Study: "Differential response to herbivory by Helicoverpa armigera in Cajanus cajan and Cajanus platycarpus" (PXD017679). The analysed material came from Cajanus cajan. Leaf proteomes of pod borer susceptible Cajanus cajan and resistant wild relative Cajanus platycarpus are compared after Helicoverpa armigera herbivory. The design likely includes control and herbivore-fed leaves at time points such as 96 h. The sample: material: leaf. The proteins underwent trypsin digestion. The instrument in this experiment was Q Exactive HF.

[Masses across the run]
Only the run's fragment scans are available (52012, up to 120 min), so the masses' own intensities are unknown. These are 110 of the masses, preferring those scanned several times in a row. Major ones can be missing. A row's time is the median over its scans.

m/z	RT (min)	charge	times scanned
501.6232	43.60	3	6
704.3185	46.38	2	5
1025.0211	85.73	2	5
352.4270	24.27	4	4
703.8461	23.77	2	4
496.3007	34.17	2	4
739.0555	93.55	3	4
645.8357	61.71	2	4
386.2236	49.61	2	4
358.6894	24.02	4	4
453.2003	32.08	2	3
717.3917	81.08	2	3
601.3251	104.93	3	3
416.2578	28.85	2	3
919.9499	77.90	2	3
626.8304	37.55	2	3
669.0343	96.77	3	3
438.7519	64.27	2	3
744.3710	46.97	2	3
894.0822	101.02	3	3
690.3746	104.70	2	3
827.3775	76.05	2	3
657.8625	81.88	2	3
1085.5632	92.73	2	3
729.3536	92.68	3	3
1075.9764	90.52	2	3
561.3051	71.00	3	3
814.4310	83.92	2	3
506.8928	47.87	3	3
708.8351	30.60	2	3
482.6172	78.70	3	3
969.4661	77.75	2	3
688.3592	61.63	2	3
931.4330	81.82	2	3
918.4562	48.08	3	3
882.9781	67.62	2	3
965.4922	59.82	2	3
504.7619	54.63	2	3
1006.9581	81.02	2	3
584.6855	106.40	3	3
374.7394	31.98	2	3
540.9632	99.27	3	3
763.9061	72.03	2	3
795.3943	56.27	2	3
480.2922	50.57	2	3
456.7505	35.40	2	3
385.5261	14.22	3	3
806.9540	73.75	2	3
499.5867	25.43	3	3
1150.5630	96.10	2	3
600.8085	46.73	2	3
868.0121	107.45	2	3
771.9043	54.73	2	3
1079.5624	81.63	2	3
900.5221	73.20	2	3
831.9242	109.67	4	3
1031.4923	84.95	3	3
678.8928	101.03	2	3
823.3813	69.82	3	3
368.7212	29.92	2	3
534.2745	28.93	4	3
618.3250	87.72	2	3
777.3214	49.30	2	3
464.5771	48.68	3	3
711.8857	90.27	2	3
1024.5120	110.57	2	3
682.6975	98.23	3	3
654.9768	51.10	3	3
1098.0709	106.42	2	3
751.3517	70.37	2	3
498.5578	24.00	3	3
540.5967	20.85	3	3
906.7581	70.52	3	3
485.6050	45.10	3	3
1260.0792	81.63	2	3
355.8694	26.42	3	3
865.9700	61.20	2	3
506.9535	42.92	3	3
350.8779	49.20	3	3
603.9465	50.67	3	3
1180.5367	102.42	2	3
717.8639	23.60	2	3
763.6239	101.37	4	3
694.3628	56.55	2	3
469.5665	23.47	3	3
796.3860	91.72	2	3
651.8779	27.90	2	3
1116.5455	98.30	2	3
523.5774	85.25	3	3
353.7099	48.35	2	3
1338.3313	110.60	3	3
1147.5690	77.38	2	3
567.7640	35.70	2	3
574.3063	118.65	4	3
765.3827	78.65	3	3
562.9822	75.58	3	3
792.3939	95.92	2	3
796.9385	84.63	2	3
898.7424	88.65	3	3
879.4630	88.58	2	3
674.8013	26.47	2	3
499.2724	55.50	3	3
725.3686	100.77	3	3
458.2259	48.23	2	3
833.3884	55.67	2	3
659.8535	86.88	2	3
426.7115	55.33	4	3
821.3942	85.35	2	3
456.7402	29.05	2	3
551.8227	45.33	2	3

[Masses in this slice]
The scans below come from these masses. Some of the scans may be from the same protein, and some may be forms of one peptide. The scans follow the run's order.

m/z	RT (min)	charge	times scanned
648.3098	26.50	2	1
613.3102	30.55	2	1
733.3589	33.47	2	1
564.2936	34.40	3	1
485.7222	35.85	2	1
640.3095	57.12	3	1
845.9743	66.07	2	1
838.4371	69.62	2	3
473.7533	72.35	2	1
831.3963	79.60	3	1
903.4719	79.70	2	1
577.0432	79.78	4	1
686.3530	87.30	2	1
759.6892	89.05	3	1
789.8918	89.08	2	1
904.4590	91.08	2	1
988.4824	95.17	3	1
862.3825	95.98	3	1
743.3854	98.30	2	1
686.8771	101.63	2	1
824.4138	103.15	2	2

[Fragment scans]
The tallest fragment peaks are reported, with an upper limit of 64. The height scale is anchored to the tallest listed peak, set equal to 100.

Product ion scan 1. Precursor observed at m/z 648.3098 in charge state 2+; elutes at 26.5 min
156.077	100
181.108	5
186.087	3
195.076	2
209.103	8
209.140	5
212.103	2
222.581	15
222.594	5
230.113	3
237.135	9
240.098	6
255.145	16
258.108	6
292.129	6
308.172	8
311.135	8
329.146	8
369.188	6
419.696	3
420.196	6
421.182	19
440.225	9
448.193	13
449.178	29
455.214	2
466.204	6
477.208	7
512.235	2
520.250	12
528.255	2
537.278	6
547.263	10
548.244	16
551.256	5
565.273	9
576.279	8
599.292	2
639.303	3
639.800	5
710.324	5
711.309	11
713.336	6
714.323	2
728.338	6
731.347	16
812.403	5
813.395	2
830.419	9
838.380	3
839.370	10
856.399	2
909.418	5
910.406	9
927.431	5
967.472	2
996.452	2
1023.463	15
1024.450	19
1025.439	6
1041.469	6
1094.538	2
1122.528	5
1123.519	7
Peak labels:
- 156.077: y1
- 181.108: internal AH-CO
- 186.087: internal AN
- 209.103: internal AH
- 230.113: a2
- 237.135: y2-H2O
- 240.098: b2-H2O
- 255.145: y2
- 258.108: b2
- 292.129: internal YQ
- 308.172: internal AHV
- 311.135: b3-H2O
- 329.146: b3
- 369.188: y3
- 419.696: b7-H2O²⁺
- 440.225: y4
- 448.193: b4-H2O
- 449.178: b4-NH3
- 455.214: b8-H2O²⁺
- 466.204: b4
- 477.208: internal YQAN
- 512.235: b9-H2O²⁺
- 528.255: internal HVYQ
- 537.278: a5
- 547.263: b5-H2O
- 548.244: b5-NH3
- 551.256: y5-NH3
- 565.273: b5
- 639.303: precursor-H2O²⁺
- 639.800: precursor-NH3²⁺
- 710.324: b6-H2O
- 711.309: b6-NH3
- 714.323: y6-NH3
- 728.338: b6
- 731.347: y6
- 813.395: y7-NH3
- 830.419: y7
- 838.380: b7-H2O
- 839.370: b7-NH3
- 856.399: b7
- 909.418: b8-H2O
- 910.406: b8-NH3
- 927.431: b8
- 967.472: y8
- 1023.463: b9-H2O
- 1024.450: b9-NH3
- 1041.469: b9
- 1122.528: b10-H2O
- 1123.519: b10-NH3
Peptide call: QEAHVYQANVH [0.99]

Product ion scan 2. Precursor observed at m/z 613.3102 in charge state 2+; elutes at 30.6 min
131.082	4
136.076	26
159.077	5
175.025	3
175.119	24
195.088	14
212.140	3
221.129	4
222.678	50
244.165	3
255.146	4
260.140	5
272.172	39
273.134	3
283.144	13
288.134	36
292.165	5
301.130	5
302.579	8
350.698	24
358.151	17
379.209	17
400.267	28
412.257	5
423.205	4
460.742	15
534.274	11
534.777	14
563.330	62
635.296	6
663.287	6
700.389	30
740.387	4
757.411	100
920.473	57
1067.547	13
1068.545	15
Peak labels:
- 131.082: a2
- 136.076: immonium Y
- 159.077: b2
- 175.119: y1
- 195.088: internal GH
- 255.146: y2-NH3
- 272.172: y2
- 273.134: internal HY-CO
- 288.134: b3-H2O
- 292.165: internal YK
- 301.130: internal HY
- 350.698: y5²⁺
- 358.151: internal YGH
- 379.209: y6²⁺
- 400.267: y3
- 460.742: y7²⁺
- 534.274: y8²⁺
- 534.777: y8²⁺ 13C
- 563.330: y4
- 635.296: a6
- 663.287: b6
- 700.389: y5
- 740.387: y6-NH3
- 757.411: y6
- 920.473: y7
- 1067.547: y8
- 1068.545: y8 13C
Peptide call: GTFYGHYKPR [0.75]

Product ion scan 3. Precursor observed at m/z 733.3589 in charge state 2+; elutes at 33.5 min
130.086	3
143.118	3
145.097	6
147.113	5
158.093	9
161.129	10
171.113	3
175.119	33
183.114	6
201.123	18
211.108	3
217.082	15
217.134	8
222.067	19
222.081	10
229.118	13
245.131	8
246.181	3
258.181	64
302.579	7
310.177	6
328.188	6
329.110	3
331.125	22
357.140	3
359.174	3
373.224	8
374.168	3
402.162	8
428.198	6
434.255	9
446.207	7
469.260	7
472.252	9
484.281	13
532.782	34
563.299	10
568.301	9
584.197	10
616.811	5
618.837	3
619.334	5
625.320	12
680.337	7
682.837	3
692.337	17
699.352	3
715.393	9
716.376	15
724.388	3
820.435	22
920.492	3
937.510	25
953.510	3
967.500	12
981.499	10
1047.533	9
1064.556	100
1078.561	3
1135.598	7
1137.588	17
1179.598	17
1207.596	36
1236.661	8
Peak labels:
- 158.093: y1-NH3
- 175.119: y1
- 217.082: b2
- 331.125: b3
- 373.224: internal PFK
- 374.168: a4
- 402.162: b4
- 434.255: y3
- 532.782: y8²⁺
- 563.299: y4
- 568.301: y9²⁺
- 616.811: y10-NH3²⁺
- 625.320: y10²⁺
- 682.837: y11²⁺
- 692.337: y5
- 820.435: y6
- 967.500: y7
- 1047.533: y8-NH3
- 1064.556: y8
- 1135.598: y9
Peptide call: TDNAPFKEEMKR [0.99]

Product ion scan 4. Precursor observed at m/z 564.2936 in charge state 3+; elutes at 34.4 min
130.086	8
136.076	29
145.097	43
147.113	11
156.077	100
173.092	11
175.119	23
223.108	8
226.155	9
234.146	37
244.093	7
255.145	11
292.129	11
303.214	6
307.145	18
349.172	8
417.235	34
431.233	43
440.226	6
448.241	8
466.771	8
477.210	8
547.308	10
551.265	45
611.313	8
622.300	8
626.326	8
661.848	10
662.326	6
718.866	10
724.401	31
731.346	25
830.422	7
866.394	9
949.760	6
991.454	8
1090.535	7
Against scan 1, this peptide measures about 395.25 Da heavier. Recurring here: scan 1's y1, y2, y4, y6 and y7. Shifted by that mass: that scan's b3 to 724.401 (b7 here).
Peak labels:
- 136.076: immonium Y
- 156.077: y1
- 226.155: internal PK
- 255.145: y2
- 292.129: internal YQ
- 431.233: b8²⁺
- 440.226: y4
- 477.210: internal YQAN
- 551.265: y5-NH3
- 626.326: b11²⁺
- 661.848: b12²⁺
- 718.866: b13²⁺
- 724.401: b7
- 731.346: y6
- 830.422: y7
Peptide call: LGPKQEAHVYQANVH [0.99]

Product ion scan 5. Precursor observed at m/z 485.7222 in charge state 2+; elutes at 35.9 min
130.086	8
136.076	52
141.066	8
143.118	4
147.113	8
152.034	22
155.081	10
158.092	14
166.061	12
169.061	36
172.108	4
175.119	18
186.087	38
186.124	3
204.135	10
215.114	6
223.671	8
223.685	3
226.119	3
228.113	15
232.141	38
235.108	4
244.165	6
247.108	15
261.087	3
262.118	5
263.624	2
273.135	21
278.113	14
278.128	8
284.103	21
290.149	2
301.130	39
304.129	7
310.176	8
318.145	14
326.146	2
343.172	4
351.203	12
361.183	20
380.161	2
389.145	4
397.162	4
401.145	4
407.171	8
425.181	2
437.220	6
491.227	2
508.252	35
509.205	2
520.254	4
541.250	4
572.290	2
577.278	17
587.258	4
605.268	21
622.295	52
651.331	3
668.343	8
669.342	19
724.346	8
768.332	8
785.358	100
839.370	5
Peak labels:
- 136.076: immonium Y
- 158.092: a2
- 169.061: b2-NH3
- 175.119: y1
- 186.087: b2
- 215.114: y2-NH3
- 232.141: y2
- 262.118: internal NF
- 278.113: internal YN
- 343.172: y3-H2O
- 361.183: y3
- 425.181: internal YNF
- 491.227: y4-NH3
- 508.252: y4
- 605.268: y5-NH3
- 622.295: y5
- 768.332: y6-NH3
- 785.358: y6
Peptide call: GQYNFEGR [0.99]

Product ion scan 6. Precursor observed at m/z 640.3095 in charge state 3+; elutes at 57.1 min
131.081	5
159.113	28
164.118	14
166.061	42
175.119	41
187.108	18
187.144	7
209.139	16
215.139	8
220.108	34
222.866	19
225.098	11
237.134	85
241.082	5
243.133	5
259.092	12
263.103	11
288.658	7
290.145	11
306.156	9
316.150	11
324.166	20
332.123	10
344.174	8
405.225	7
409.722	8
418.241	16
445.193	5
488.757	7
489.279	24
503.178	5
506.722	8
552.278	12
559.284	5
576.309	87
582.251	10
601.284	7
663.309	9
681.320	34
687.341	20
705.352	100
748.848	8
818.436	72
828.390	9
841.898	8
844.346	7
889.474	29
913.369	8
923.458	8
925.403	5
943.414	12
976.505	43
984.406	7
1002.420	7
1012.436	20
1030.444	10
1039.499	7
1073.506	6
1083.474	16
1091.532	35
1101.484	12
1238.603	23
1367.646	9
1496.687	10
Peak labels: -
Peptide call: not identified

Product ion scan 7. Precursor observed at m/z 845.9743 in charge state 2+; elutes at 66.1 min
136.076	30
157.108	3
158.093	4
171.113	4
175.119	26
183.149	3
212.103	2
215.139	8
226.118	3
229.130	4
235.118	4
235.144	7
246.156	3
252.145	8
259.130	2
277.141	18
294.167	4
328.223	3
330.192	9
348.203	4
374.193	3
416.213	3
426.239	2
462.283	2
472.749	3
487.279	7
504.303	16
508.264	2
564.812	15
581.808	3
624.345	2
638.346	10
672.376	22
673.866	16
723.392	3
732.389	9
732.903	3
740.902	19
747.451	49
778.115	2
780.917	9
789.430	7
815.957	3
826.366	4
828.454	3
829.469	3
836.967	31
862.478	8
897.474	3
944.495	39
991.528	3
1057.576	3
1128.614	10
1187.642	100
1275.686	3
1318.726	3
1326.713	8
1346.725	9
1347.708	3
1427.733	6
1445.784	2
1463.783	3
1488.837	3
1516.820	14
Peak labels:
- 157.108: y1-H2O
- 158.093: y1-NH3
- 171.113: internal AV
- 175.119: y1
- 183.149: a2
- 229.130: y2-NH3
- 235.118: internal PH
- 246.156: y2
- 294.167: internal HR
- 330.192: b3-H2O
- 348.203: b3
- 472.749: b8²⁺
- 487.279: b4-NH3
- 504.303: b4
- 564.812: b10²⁺
- 638.346: b11²⁺
- 672.376: y12²⁺
- 673.866: b12²⁺
- 723.392: b13²⁺
- 732.389: y13-NH3²⁺
- 740.902: y13²⁺
- 747.451: y7
- 780.917: y14-NH3²⁺
- 789.430: y14²⁺
- 829.469: b7
- 836.967: precursor-H2O²⁺
- 862.478: y8
- 944.495: b8
- 991.528: y9
- 1057.576: b9
- 1128.614: b10
- 1187.642: y11
- 1275.686: b11
- 1318.726: a12
- 1326.713: y12-NH3
- 1346.725: b12
- 1445.784: b13
- 1463.783: y13-NH3
- 1488.837: a14
- 1516.820: b14
Peptide call: LPHRPVEDLAFAVAR [0.99]

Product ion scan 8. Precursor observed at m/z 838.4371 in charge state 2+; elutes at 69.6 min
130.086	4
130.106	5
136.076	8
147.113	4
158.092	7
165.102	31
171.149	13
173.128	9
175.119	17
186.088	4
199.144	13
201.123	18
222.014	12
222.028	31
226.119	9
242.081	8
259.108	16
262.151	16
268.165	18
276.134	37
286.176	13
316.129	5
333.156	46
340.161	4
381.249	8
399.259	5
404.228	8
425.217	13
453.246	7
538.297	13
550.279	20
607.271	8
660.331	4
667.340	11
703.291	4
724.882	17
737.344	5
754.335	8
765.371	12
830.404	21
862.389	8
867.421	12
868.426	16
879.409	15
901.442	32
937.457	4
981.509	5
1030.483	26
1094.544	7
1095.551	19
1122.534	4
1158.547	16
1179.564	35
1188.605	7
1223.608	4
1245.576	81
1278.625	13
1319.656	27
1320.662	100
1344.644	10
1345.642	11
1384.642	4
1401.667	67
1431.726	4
Peak labels:
- 158.092: y1-NH3
- 175.119: y1
- 201.123: a2
- 262.151: y2
- 607.271: y5
- 660.331: y11²⁺
- 754.335: y6
- 867.421: y7
- 1094.544: y9
- 1319.656: y11
Peptide call: DIKPQNIIFSEESR [0.90]
Apparently also in the isolation window: FQGVSQEAYELYSR (2+, m/z 838.90): b2 276.134, b3 333.156, y3 425.217, y4 538.297, y5 667.340, y6 830.404, y7 901.442, y8 1030.483, y9 1158.547, y10 1245.576, y11 1344.644, y12 1401.667

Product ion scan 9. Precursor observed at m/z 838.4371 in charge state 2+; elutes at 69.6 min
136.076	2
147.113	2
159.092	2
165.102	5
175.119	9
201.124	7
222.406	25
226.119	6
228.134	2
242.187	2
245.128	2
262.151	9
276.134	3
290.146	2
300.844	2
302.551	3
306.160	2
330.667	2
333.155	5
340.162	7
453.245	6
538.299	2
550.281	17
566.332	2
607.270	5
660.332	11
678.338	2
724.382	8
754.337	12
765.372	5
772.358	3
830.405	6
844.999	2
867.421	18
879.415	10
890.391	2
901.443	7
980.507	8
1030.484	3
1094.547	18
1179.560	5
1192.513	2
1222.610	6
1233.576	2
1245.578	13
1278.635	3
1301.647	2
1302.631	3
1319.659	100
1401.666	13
Same precursor as scan 8 and at about the same time. Recurring here: that scan's y1, y2, y5, y6, y7, y9, y11 and y11²⁺.
Peak labels:
- 175.119: y1
- 201.124: a2
- 226.119: internal PQ
- 228.134: internal NI
- 242.187: internal IK
- 245.128: y2-NH3
- 262.151: y2
- 340.162: internal PQN
- 453.245: internal PQNI
- 566.332: internal PQNII
- 607.270: y5
- 660.332: y11²⁺
- 724.382: y12²⁺
- 754.337: y6
- 867.421: y7
- 980.507: y8
- 1094.547: y9
- 1222.610: y10
- 1301.647: y11-H2O
- 1302.631: y11-NH3
- 1319.659: y11
Peptide call: DIKPQNIIFSEESR [0.99]
Apparently also in the isolation window: FQGVSQEAYELYSR (2+, m/z 838.90): b2 276.134, b3 333.155, y4 538.299, y6 830.405, y7 901.443, y8 1030.484, y10 1245.578, y12 1401.666

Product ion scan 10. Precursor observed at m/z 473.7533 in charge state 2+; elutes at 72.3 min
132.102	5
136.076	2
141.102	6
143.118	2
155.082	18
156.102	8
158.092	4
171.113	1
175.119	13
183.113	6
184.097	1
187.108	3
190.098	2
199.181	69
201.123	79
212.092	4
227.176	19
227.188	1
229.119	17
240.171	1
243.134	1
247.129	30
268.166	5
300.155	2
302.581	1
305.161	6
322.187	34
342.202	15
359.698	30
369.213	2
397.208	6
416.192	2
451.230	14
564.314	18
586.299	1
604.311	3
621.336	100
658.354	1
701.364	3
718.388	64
Peak labels:
- 143.118: internal GI-CO
- 155.082: internal PG
- 158.092: y1-NH3
- 171.113: internal GI
- 175.119: y1
- 201.123: a2
- 229.119: b2
- 243.134: internal IE
- 268.166: internal IPG
- 300.155: internal GIE
- 305.161: y2-NH3
- 322.187: y2
- 359.698: y6²⁺
- 397.208: internal PGIE
- 451.230: y3
- 564.314: y4
- 604.311: y5-NH3
- 621.336: y5
- 701.364: y6-NH3
- 718.388: y6
Peptide call: DIPGIEFR [0.99]

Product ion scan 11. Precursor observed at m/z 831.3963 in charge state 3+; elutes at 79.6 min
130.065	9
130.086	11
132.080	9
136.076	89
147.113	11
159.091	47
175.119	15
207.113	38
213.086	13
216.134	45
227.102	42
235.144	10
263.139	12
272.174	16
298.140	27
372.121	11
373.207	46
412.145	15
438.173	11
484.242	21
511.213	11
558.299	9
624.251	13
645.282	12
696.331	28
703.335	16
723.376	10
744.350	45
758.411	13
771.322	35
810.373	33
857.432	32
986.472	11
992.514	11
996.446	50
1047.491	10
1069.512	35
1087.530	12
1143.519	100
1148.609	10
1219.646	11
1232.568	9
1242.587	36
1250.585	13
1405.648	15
Peak labels:
- 130.086: y1-NH3
- 136.076: immonium Y
- 147.113: y1
- 159.091: immonium W
- 216.134: b2
- 227.102: internal EP
- 235.144: internal YV-CO
- 263.139: internal YV
- 373.207: y3
- 438.173: internal NGHE
- 484.242: y4-H2O
- 645.282: b7
- 696.331: y6
- 703.335: y11²⁺
- 744.350: b8
- 810.373: y7
- 857.432: b9
- 986.472: b10
- 996.446: y8
- 1069.512: b11-H2O
- 1087.530: b11
- 1143.519: y9
- 1232.568: b12-H2O
- 1242.587: y10
- 1250.585: b12
- 1405.648: y11
Peptide call: SKEGGADVIETYVFWNGHEPEK [0.99]

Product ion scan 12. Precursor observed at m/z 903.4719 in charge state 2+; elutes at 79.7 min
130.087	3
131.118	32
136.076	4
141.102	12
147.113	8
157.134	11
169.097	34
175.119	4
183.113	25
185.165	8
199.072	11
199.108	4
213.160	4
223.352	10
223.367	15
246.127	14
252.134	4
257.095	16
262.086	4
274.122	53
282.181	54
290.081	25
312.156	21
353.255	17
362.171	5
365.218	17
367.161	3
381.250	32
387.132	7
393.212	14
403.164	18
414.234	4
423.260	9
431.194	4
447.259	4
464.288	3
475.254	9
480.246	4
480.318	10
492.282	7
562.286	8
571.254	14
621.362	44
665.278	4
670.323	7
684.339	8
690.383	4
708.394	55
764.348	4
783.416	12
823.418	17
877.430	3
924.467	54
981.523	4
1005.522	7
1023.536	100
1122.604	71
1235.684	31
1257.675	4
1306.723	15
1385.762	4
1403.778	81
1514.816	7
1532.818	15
Peak labels:
- 130.087: y1-NH3
- 136.076: immonium Y
- 141.102: internal PA-CO
- 147.113: y1
- 169.097: internal PA
- 185.165: internal LV-CO
- 199.108: internal PT
- 213.160: internal LV
- 246.127: a2
- 262.086: internal C[+57.0215]E-CO
- 274.122: b2
- 282.181: internal PAL
- 290.081: internal C[+57.0215]E
- 362.171: internal PTY
- 381.250: internal PALV
- 387.132: internal C[+57.0215]EP
- 403.164: b3
- 423.260: y3
- 475.254: internal PTYI
- 480.318: internal PALVV
- 571.254: b5
- 621.362: y5
- 684.339: b6
- 690.383: y6-H2O
- 708.394: y6
- 823.418: y7
- 924.467: y8
- 1005.522: y9-H2O
- 1023.536: y9
- 1122.604: y10
- 1235.684: y11
- 1306.723: y12
- 1385.762: y13-H2O
- 1403.778: y13
- 1514.816: y14-H2O
- 1532.818: y14
Peptide call: LC[+57.0215]EPALVVTDSPTYIK [0.99]

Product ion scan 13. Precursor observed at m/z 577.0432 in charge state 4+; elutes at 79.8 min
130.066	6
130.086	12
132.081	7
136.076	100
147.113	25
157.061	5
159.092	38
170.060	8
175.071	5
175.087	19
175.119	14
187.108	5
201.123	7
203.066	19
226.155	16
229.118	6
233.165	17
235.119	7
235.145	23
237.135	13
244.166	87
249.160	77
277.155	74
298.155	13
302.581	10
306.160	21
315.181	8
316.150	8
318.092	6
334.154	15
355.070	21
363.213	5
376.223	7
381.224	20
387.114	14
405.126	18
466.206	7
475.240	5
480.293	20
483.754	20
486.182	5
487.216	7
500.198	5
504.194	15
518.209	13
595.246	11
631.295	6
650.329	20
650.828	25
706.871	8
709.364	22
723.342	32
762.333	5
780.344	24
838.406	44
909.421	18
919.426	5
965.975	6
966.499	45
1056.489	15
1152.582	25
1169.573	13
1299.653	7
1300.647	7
Peak labels:
- 130.086: y1-NH3
- 136.076: immonium Y
- 147.113: y1
- 159.092: immonium W
- 175.071: internal SD-CO
- 187.108: internal VS
- 201.123: internal DI-CO
- 203.066: internal SD
- 226.155: y2-H2O
- 229.118: internal DI
- 235.119: internal HP
- 237.135: internal VH
- 244.166: y2
- 249.160: a2
- 277.155: b2
- 306.160: internal FW-CO
- 315.181: internal WK
- 316.150: internal SDI
- 318.092: internal DSD
- 334.154: internal FW
- 363.213: y3-H2O
- 376.223: b3
- 381.224: y3
- 405.126: internal SDSD
- 466.206: internal NDVH
- 475.240: y8-NH3²⁺
- 480.293: y4
- 483.754: y8²⁺
- 487.216: internal KEND
- 650.329: y10²⁺
- 650.828: y10²⁺ 13C
- 706.871: y11²⁺
- 709.364: y6
- 762.333: b7-H2O
- 780.344: b7
- 838.406: y7
- 966.499: y8
- 1152.582: y9
- 1299.653: y10
- 1300.647: y10 13C
Peptide call: IYVSDSDILFWKENDVHPK [0.99]

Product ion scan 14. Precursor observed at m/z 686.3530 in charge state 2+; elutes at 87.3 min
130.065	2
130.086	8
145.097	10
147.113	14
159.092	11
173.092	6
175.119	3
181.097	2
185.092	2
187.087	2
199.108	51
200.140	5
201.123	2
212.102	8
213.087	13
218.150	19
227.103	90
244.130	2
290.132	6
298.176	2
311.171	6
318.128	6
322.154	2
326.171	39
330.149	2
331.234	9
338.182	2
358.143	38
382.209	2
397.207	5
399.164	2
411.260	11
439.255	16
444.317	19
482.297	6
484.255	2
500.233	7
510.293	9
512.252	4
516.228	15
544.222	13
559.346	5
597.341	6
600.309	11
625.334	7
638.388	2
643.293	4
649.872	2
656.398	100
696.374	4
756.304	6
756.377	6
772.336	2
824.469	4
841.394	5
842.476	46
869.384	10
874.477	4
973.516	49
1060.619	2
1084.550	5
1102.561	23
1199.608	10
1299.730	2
Peak labels:
- 130.086: y1-NH3
- 145.097: a2
- 147.113: y1
- 159.092: immonium W
- 173.092: b2
- 181.097: internal TP-H2O
- 185.092: internal PD-CO
- 199.108: internal TP
- 200.140: y2-H2O
- 201.123: y2-NH3
- 213.087: internal PD
- 218.150: y2
- 227.103: internal PE
- 290.132: internal MW-CO
- 318.128: internal MW
- 326.171: internal PDL
- 331.234: y3
- 358.143: internal PEM
- 399.164: internal WPD
- 439.255: internal PDLI
- 444.317: y4
- 510.293: internal PDLIA
- 512.252: internal WPDL
- 544.222: internal PEMW
- 559.346: y5
- 600.309: y10²⁺
- 638.388: y6-H2O
- 656.398: y6
- 756.304: internal PEMWPD
- 824.469: y7-H2O
- 842.476: y7
- 973.516: y8
- 1084.550: y9-H2O
- 1102.561: y9
- 1199.608: y10
Peptide call: ATPEMWPDLIAK [0.99]

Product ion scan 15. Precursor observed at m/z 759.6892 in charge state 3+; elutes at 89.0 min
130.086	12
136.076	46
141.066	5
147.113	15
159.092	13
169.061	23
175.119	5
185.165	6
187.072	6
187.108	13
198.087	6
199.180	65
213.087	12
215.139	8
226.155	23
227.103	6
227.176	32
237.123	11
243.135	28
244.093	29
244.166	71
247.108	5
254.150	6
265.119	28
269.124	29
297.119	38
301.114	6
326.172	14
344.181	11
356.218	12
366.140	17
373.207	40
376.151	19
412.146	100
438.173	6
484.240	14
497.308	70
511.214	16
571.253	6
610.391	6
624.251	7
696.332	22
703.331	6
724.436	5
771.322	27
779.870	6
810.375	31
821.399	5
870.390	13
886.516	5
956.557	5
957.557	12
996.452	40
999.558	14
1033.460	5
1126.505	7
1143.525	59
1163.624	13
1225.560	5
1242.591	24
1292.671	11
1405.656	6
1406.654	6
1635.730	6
Relative to scan 11, this peptide measures about 215.12 Da lighter. The peaks in common include that scan's y3, y6, y7, y8, y9, y10, y11 and y11²⁺.
Peak labels:
- 130.086: y1-NH3
- 136.076: immonium Y
- 147.113: y1
- 159.092: immonium W
- 169.061: b2-H2O
- 187.072: b2
- 187.108: y3²⁺
- 215.139: internal IE-CO
- 227.103: internal EP
- 237.123: internal TY-CO
- 243.135: internal IE
- 244.093: b3
- 247.108: internal TY-H2O
- 265.119: internal TY
- 297.119: b4-H2O
- 301.114: internal GGAD
- 326.172: internal IET-H2O
- 344.181: internal IET
- 373.207: y3
- 412.146: b5-H2O
- 438.173: internal NGHE
- 484.240: y4-H2O
- 511.214: b6-H2O
- 696.332: y6
- 703.331: y11²⁺
- 810.375: y7
- 996.452: y8
- 1126.505: y9-NH3
- 1143.525: y9
- 1225.560: y10-NH3
- 1242.591: y10
- 1405.656: y11
- 1406.654: y11 13C
Peptide call: EGGADVIETYVFWNGHEPEK [0.99]

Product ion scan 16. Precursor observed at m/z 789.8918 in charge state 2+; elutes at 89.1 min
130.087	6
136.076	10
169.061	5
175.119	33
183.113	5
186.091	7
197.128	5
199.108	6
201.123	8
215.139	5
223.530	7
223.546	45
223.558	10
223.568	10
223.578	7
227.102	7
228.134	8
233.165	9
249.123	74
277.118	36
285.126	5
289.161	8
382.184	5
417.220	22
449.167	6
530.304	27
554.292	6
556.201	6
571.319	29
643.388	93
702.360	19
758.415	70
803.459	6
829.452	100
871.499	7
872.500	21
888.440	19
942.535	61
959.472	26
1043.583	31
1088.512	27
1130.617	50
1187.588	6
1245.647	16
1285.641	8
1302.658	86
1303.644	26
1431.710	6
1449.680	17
Peak labels:
- 175.119: y1
- 197.128: internal TL-H2O
- 215.139: internal TL
- 249.123: a2
- 277.118: b2
- 289.161: y2
- 417.220: y3
- 449.167: b4
- 530.304: y4
- 643.388: y5
- 758.415: y6
- 829.452: y7
- 942.535: y8
- 1043.583: y9
- 1130.617: y10
- 1245.647: y11
- 1285.641: y12-NH3
- 1302.658: y12
- 1431.710: y13
Peptide call: FEGDSTLADLLQNR [0.99]

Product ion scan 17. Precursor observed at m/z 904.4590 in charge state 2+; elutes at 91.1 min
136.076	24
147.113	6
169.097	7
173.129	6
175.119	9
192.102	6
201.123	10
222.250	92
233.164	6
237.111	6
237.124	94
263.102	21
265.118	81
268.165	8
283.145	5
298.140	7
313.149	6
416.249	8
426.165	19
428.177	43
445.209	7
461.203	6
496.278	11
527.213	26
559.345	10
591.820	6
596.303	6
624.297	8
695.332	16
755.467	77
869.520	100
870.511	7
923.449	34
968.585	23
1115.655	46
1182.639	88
Peak labels:
- 136.076: immonium Y
- 147.113: y1
- 237.124: a2
- 263.102: internal FD
- 265.118: b2
- 268.165: internal PVA
- 313.149: internal PGGT
- 426.165: internal YFD
- 428.177: internal PGGTD
- 496.278: internal PVALD
- 527.213: b4
- 559.345: y5
- 591.820: y12²⁺
- 755.467: y7
- 1182.639: y12
Peptide call: TYFDVPGGTDPVALDLK [0.90]

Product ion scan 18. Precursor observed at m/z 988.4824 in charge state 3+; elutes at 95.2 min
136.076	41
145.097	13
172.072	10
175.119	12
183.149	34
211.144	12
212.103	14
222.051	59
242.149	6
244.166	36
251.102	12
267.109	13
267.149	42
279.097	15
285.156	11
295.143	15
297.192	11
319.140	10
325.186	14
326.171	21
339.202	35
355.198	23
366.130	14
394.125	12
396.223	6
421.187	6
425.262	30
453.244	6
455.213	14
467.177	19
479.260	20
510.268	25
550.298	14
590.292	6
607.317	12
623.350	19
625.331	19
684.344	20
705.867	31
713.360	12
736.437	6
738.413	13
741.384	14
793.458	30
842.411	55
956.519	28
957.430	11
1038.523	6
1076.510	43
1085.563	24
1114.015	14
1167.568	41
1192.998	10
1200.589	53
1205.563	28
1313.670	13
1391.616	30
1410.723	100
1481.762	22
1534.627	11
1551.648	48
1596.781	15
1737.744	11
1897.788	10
Peak labels:
- 136.076: immonium Y
- 145.097: a2
- 183.149: internal PL-CO
- 211.144: internal PL
- 212.103: b3-H2O
- 242.149: internal LQ
- 244.166: y2
- 251.102: internal SY
- 267.109: internal HE
- 279.097: internal YD
- 325.186: internal GGPL
- 326.171: internal PID
- 339.202: internal PLQ
- 355.198: y3-H2O
- 366.130: internal SYD
- 394.125: internal DYD
- 396.223: internal GPLQ
- 455.213: internal PIDE
- 467.177: internal TSYD
- 479.260: b6-H2O
- 510.268: y4
- 607.317: b7-H2O
- 623.350: y5
- 625.331: b7
- 705.867: y12²⁺
- 736.437: y6
- 738.413: b8
- 741.384: y13²⁺
- 793.458: y7
- 956.519: y8
- 1085.563: y9
- 1200.589: y10
- 1313.670: y11
- 1410.723: y12
- 1481.762: y13
- 1596.781: y14
Peptide call: TAGGPLQITSYDYDAPIDEYGLLHEPK [0.99]

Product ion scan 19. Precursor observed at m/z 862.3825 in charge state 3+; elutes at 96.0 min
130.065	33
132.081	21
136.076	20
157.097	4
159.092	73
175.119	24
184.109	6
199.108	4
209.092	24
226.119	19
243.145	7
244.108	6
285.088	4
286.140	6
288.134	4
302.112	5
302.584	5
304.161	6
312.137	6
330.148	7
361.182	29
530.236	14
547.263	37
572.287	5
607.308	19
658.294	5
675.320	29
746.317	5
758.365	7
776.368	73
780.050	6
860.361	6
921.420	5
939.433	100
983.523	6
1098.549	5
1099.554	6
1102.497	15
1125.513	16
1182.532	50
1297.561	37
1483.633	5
Peak labels:
- 136.076: immonium Y
- 159.092: immonium W
- 175.119: y1
- 199.108: internal PT
- 226.119: b2-NH3
- 243.145: b2
- 244.108: internal GW
- 288.134: internal WT
- 302.112: internal WD
- 304.161: y2
- 312.137: internal PTM-H2O
- 330.148: internal PTM
- 361.182: y3
- 530.236: y4-NH3
- 547.263: y4
- 572.287: b5
- 658.294: y5-NH3
- 675.320: y5
- 746.317: internal PTMWTE
- 758.365: b6
- 776.368: y6
- 921.420: y7-H2O
- 939.433: y7
- 1102.497: b9
- 1125.513: y8
- 1182.532: y9
- 1297.561: y10
- 1483.633: y11
Peptide call: NKPTMWTENWDGWYTQWGER [0.99]

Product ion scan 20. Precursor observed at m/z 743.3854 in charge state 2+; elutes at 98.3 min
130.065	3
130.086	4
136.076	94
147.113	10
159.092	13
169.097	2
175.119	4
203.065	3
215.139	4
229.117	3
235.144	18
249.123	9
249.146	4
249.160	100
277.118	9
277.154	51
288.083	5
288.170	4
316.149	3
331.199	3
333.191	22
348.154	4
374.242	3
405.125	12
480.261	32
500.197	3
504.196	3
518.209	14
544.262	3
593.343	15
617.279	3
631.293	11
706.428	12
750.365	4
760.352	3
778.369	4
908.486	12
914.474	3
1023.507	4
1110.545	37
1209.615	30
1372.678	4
Against scan 13, this peptide measures about 819.39 Da lighter. Shared peaks include scan 13's b2 and y1. Shifted by that mass: that scan's y9 to 333.191 (y2 here), y10 to 480.261 (y3 here).
Peak labels:
- 130.086: y1-NH3
- 136.076: immonium Y
- 147.113: y1
- 159.092: immonium W
- 203.065: internal SD
- 229.117: internal DI
- 249.160: a2
- 277.154: b2
- 316.149: internal SDI
- 333.191: y2
- 374.242: internal ILF
- 405.125: internal SDSD
- 480.261: y3
- 593.343: y4
- 706.428: y5
- 908.486: y7
- 1023.507: y8
- 1110.545: y9
- 1209.615: y10
- 1372.678: y11
Peptide call: IYVSDSDILFWK [0.99]

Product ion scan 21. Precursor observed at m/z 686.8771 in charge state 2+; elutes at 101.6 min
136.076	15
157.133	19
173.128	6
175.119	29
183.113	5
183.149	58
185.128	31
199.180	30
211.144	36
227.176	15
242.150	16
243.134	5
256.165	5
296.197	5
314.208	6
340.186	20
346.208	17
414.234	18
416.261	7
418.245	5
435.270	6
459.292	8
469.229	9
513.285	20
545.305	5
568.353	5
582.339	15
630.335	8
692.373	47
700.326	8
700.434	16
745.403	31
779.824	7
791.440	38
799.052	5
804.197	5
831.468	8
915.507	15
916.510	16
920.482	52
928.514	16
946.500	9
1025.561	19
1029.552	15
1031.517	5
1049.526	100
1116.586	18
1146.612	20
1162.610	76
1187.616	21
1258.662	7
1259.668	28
Peak labels:
- 136.076: immonium Y
- 157.133: a2
- 175.119: y1
- 185.128: b2
- 256.165: b3
- 418.245: y3-NH3
- 435.270: y3
- 582.339: y4
- 745.403: y5
- 915.507: y7
- 916.510: y7 13C
- 1029.552: y8
- 1116.586: y9
- 1187.616: y10
- 1258.662: y11
- 1259.668: y11 13C
Peptide call: LAASNGLYFFLR with an M+1 precursor [0.99]

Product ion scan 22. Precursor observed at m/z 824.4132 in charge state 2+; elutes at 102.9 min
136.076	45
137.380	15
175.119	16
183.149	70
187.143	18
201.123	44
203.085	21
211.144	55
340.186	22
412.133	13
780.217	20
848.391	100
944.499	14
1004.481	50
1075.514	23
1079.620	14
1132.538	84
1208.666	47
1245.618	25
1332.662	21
Peak labels:
- 175.119: y1
- 201.123: internal LS
- 203.085: b2
- 848.391: y6
- 1004.481: y8
- 1075.514: y9
- 1132.538: y10
- 1245.618: y11
- 1332.662: y12
Peptide call: MALSLGAGVPWVMC[+57.0215]R [0.99]

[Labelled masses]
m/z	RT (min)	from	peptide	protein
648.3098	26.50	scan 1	QEAHVYQANVH	Beta-galactosidase (A0A151TL62)
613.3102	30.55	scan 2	GTFYGHYKPR (uncertain)	-
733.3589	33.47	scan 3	TDNAPFKEEMKR	Beta-galactosidase (A0A151TL62)
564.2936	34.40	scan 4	LGPKQEAHVYQANVH	Beta-galactosidase (A0A151TL62)
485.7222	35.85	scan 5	GQYNFEGR	Beta-galactosidase (A0A151TL62)
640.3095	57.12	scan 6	unknown	-
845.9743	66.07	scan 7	LPHRPVEDLAFAVAR	Beta-galactosidase (A0A151TL62)
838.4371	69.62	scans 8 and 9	DIKPQNIIFSEESR	non-specific serine/threonine protein kinase (A0A151RU26)
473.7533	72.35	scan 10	DIPGIEFR	Beta-galactosidase (A0A151TL62)
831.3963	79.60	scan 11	SKEGGADVIETYVFWNGHEPEK	Beta-galactosidase (A0A151TL62)
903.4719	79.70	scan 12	LC[+57.0215]EPALVVTDSPTYIK	Beta-galactosidase (A0A151TL62)
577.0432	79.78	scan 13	IYVSDSDILFWKENDVHPK	Beta-galactosidase (A0A151TL62)
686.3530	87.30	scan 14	ATPEMWPDLIAK	Beta-galactosidase (A0A151TL62)
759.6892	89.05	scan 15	EGGADVIETYVFWNGHEPEK	Beta-galactosidase (A0A151TL62)
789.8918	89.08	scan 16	FEGDSTLADLLQNR	non-specific serine/threonine protein kinase (A0A151RU26)
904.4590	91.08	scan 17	TYFDVPGGTDPVALDLK	Beta-galactosidase (A0A151TL62)
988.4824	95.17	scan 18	TAGGPLQITSYDYDAPIDEYGLLHEPK	Beta-galactosidase (A0A151TL62)
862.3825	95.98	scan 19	NKPTMWTENWDGWYTQWGER	Beta-galactosidase (A0A151TL62)
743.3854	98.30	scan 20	IYVSDSDILFWK	Beta-galactosidase (A0A151TL62)
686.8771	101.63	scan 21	LAASNGLYFFLR with an M+1 precursor	Beta-galactosidase (A0A151TL62)
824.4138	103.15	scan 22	MALSLGAGVPWVMC[+57.0215]R	Beta-galactosidase (A0A151TL62)

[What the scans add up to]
- Scans 1, 3, 4, 5, 7, 10, 11, 12, 13, 14, 15, 17, 18, 19, 20, 21 and 22: 17 peptides of Beta-galactosidase (KK1_024130, A0A151TL62). These scans cover residues 58-99, 108-119, 139-158, 210-224, 250-284, 307-333, 346-376, 514-532 and 658-674 of its 894 residues.
- Scans 8, 9 and 16: 2 peptides of non-specific serine/threonine protein kinase (KK1_032405, A0A151RU26). These scans cover residues 231-244 and 295-308 of its 580 residues.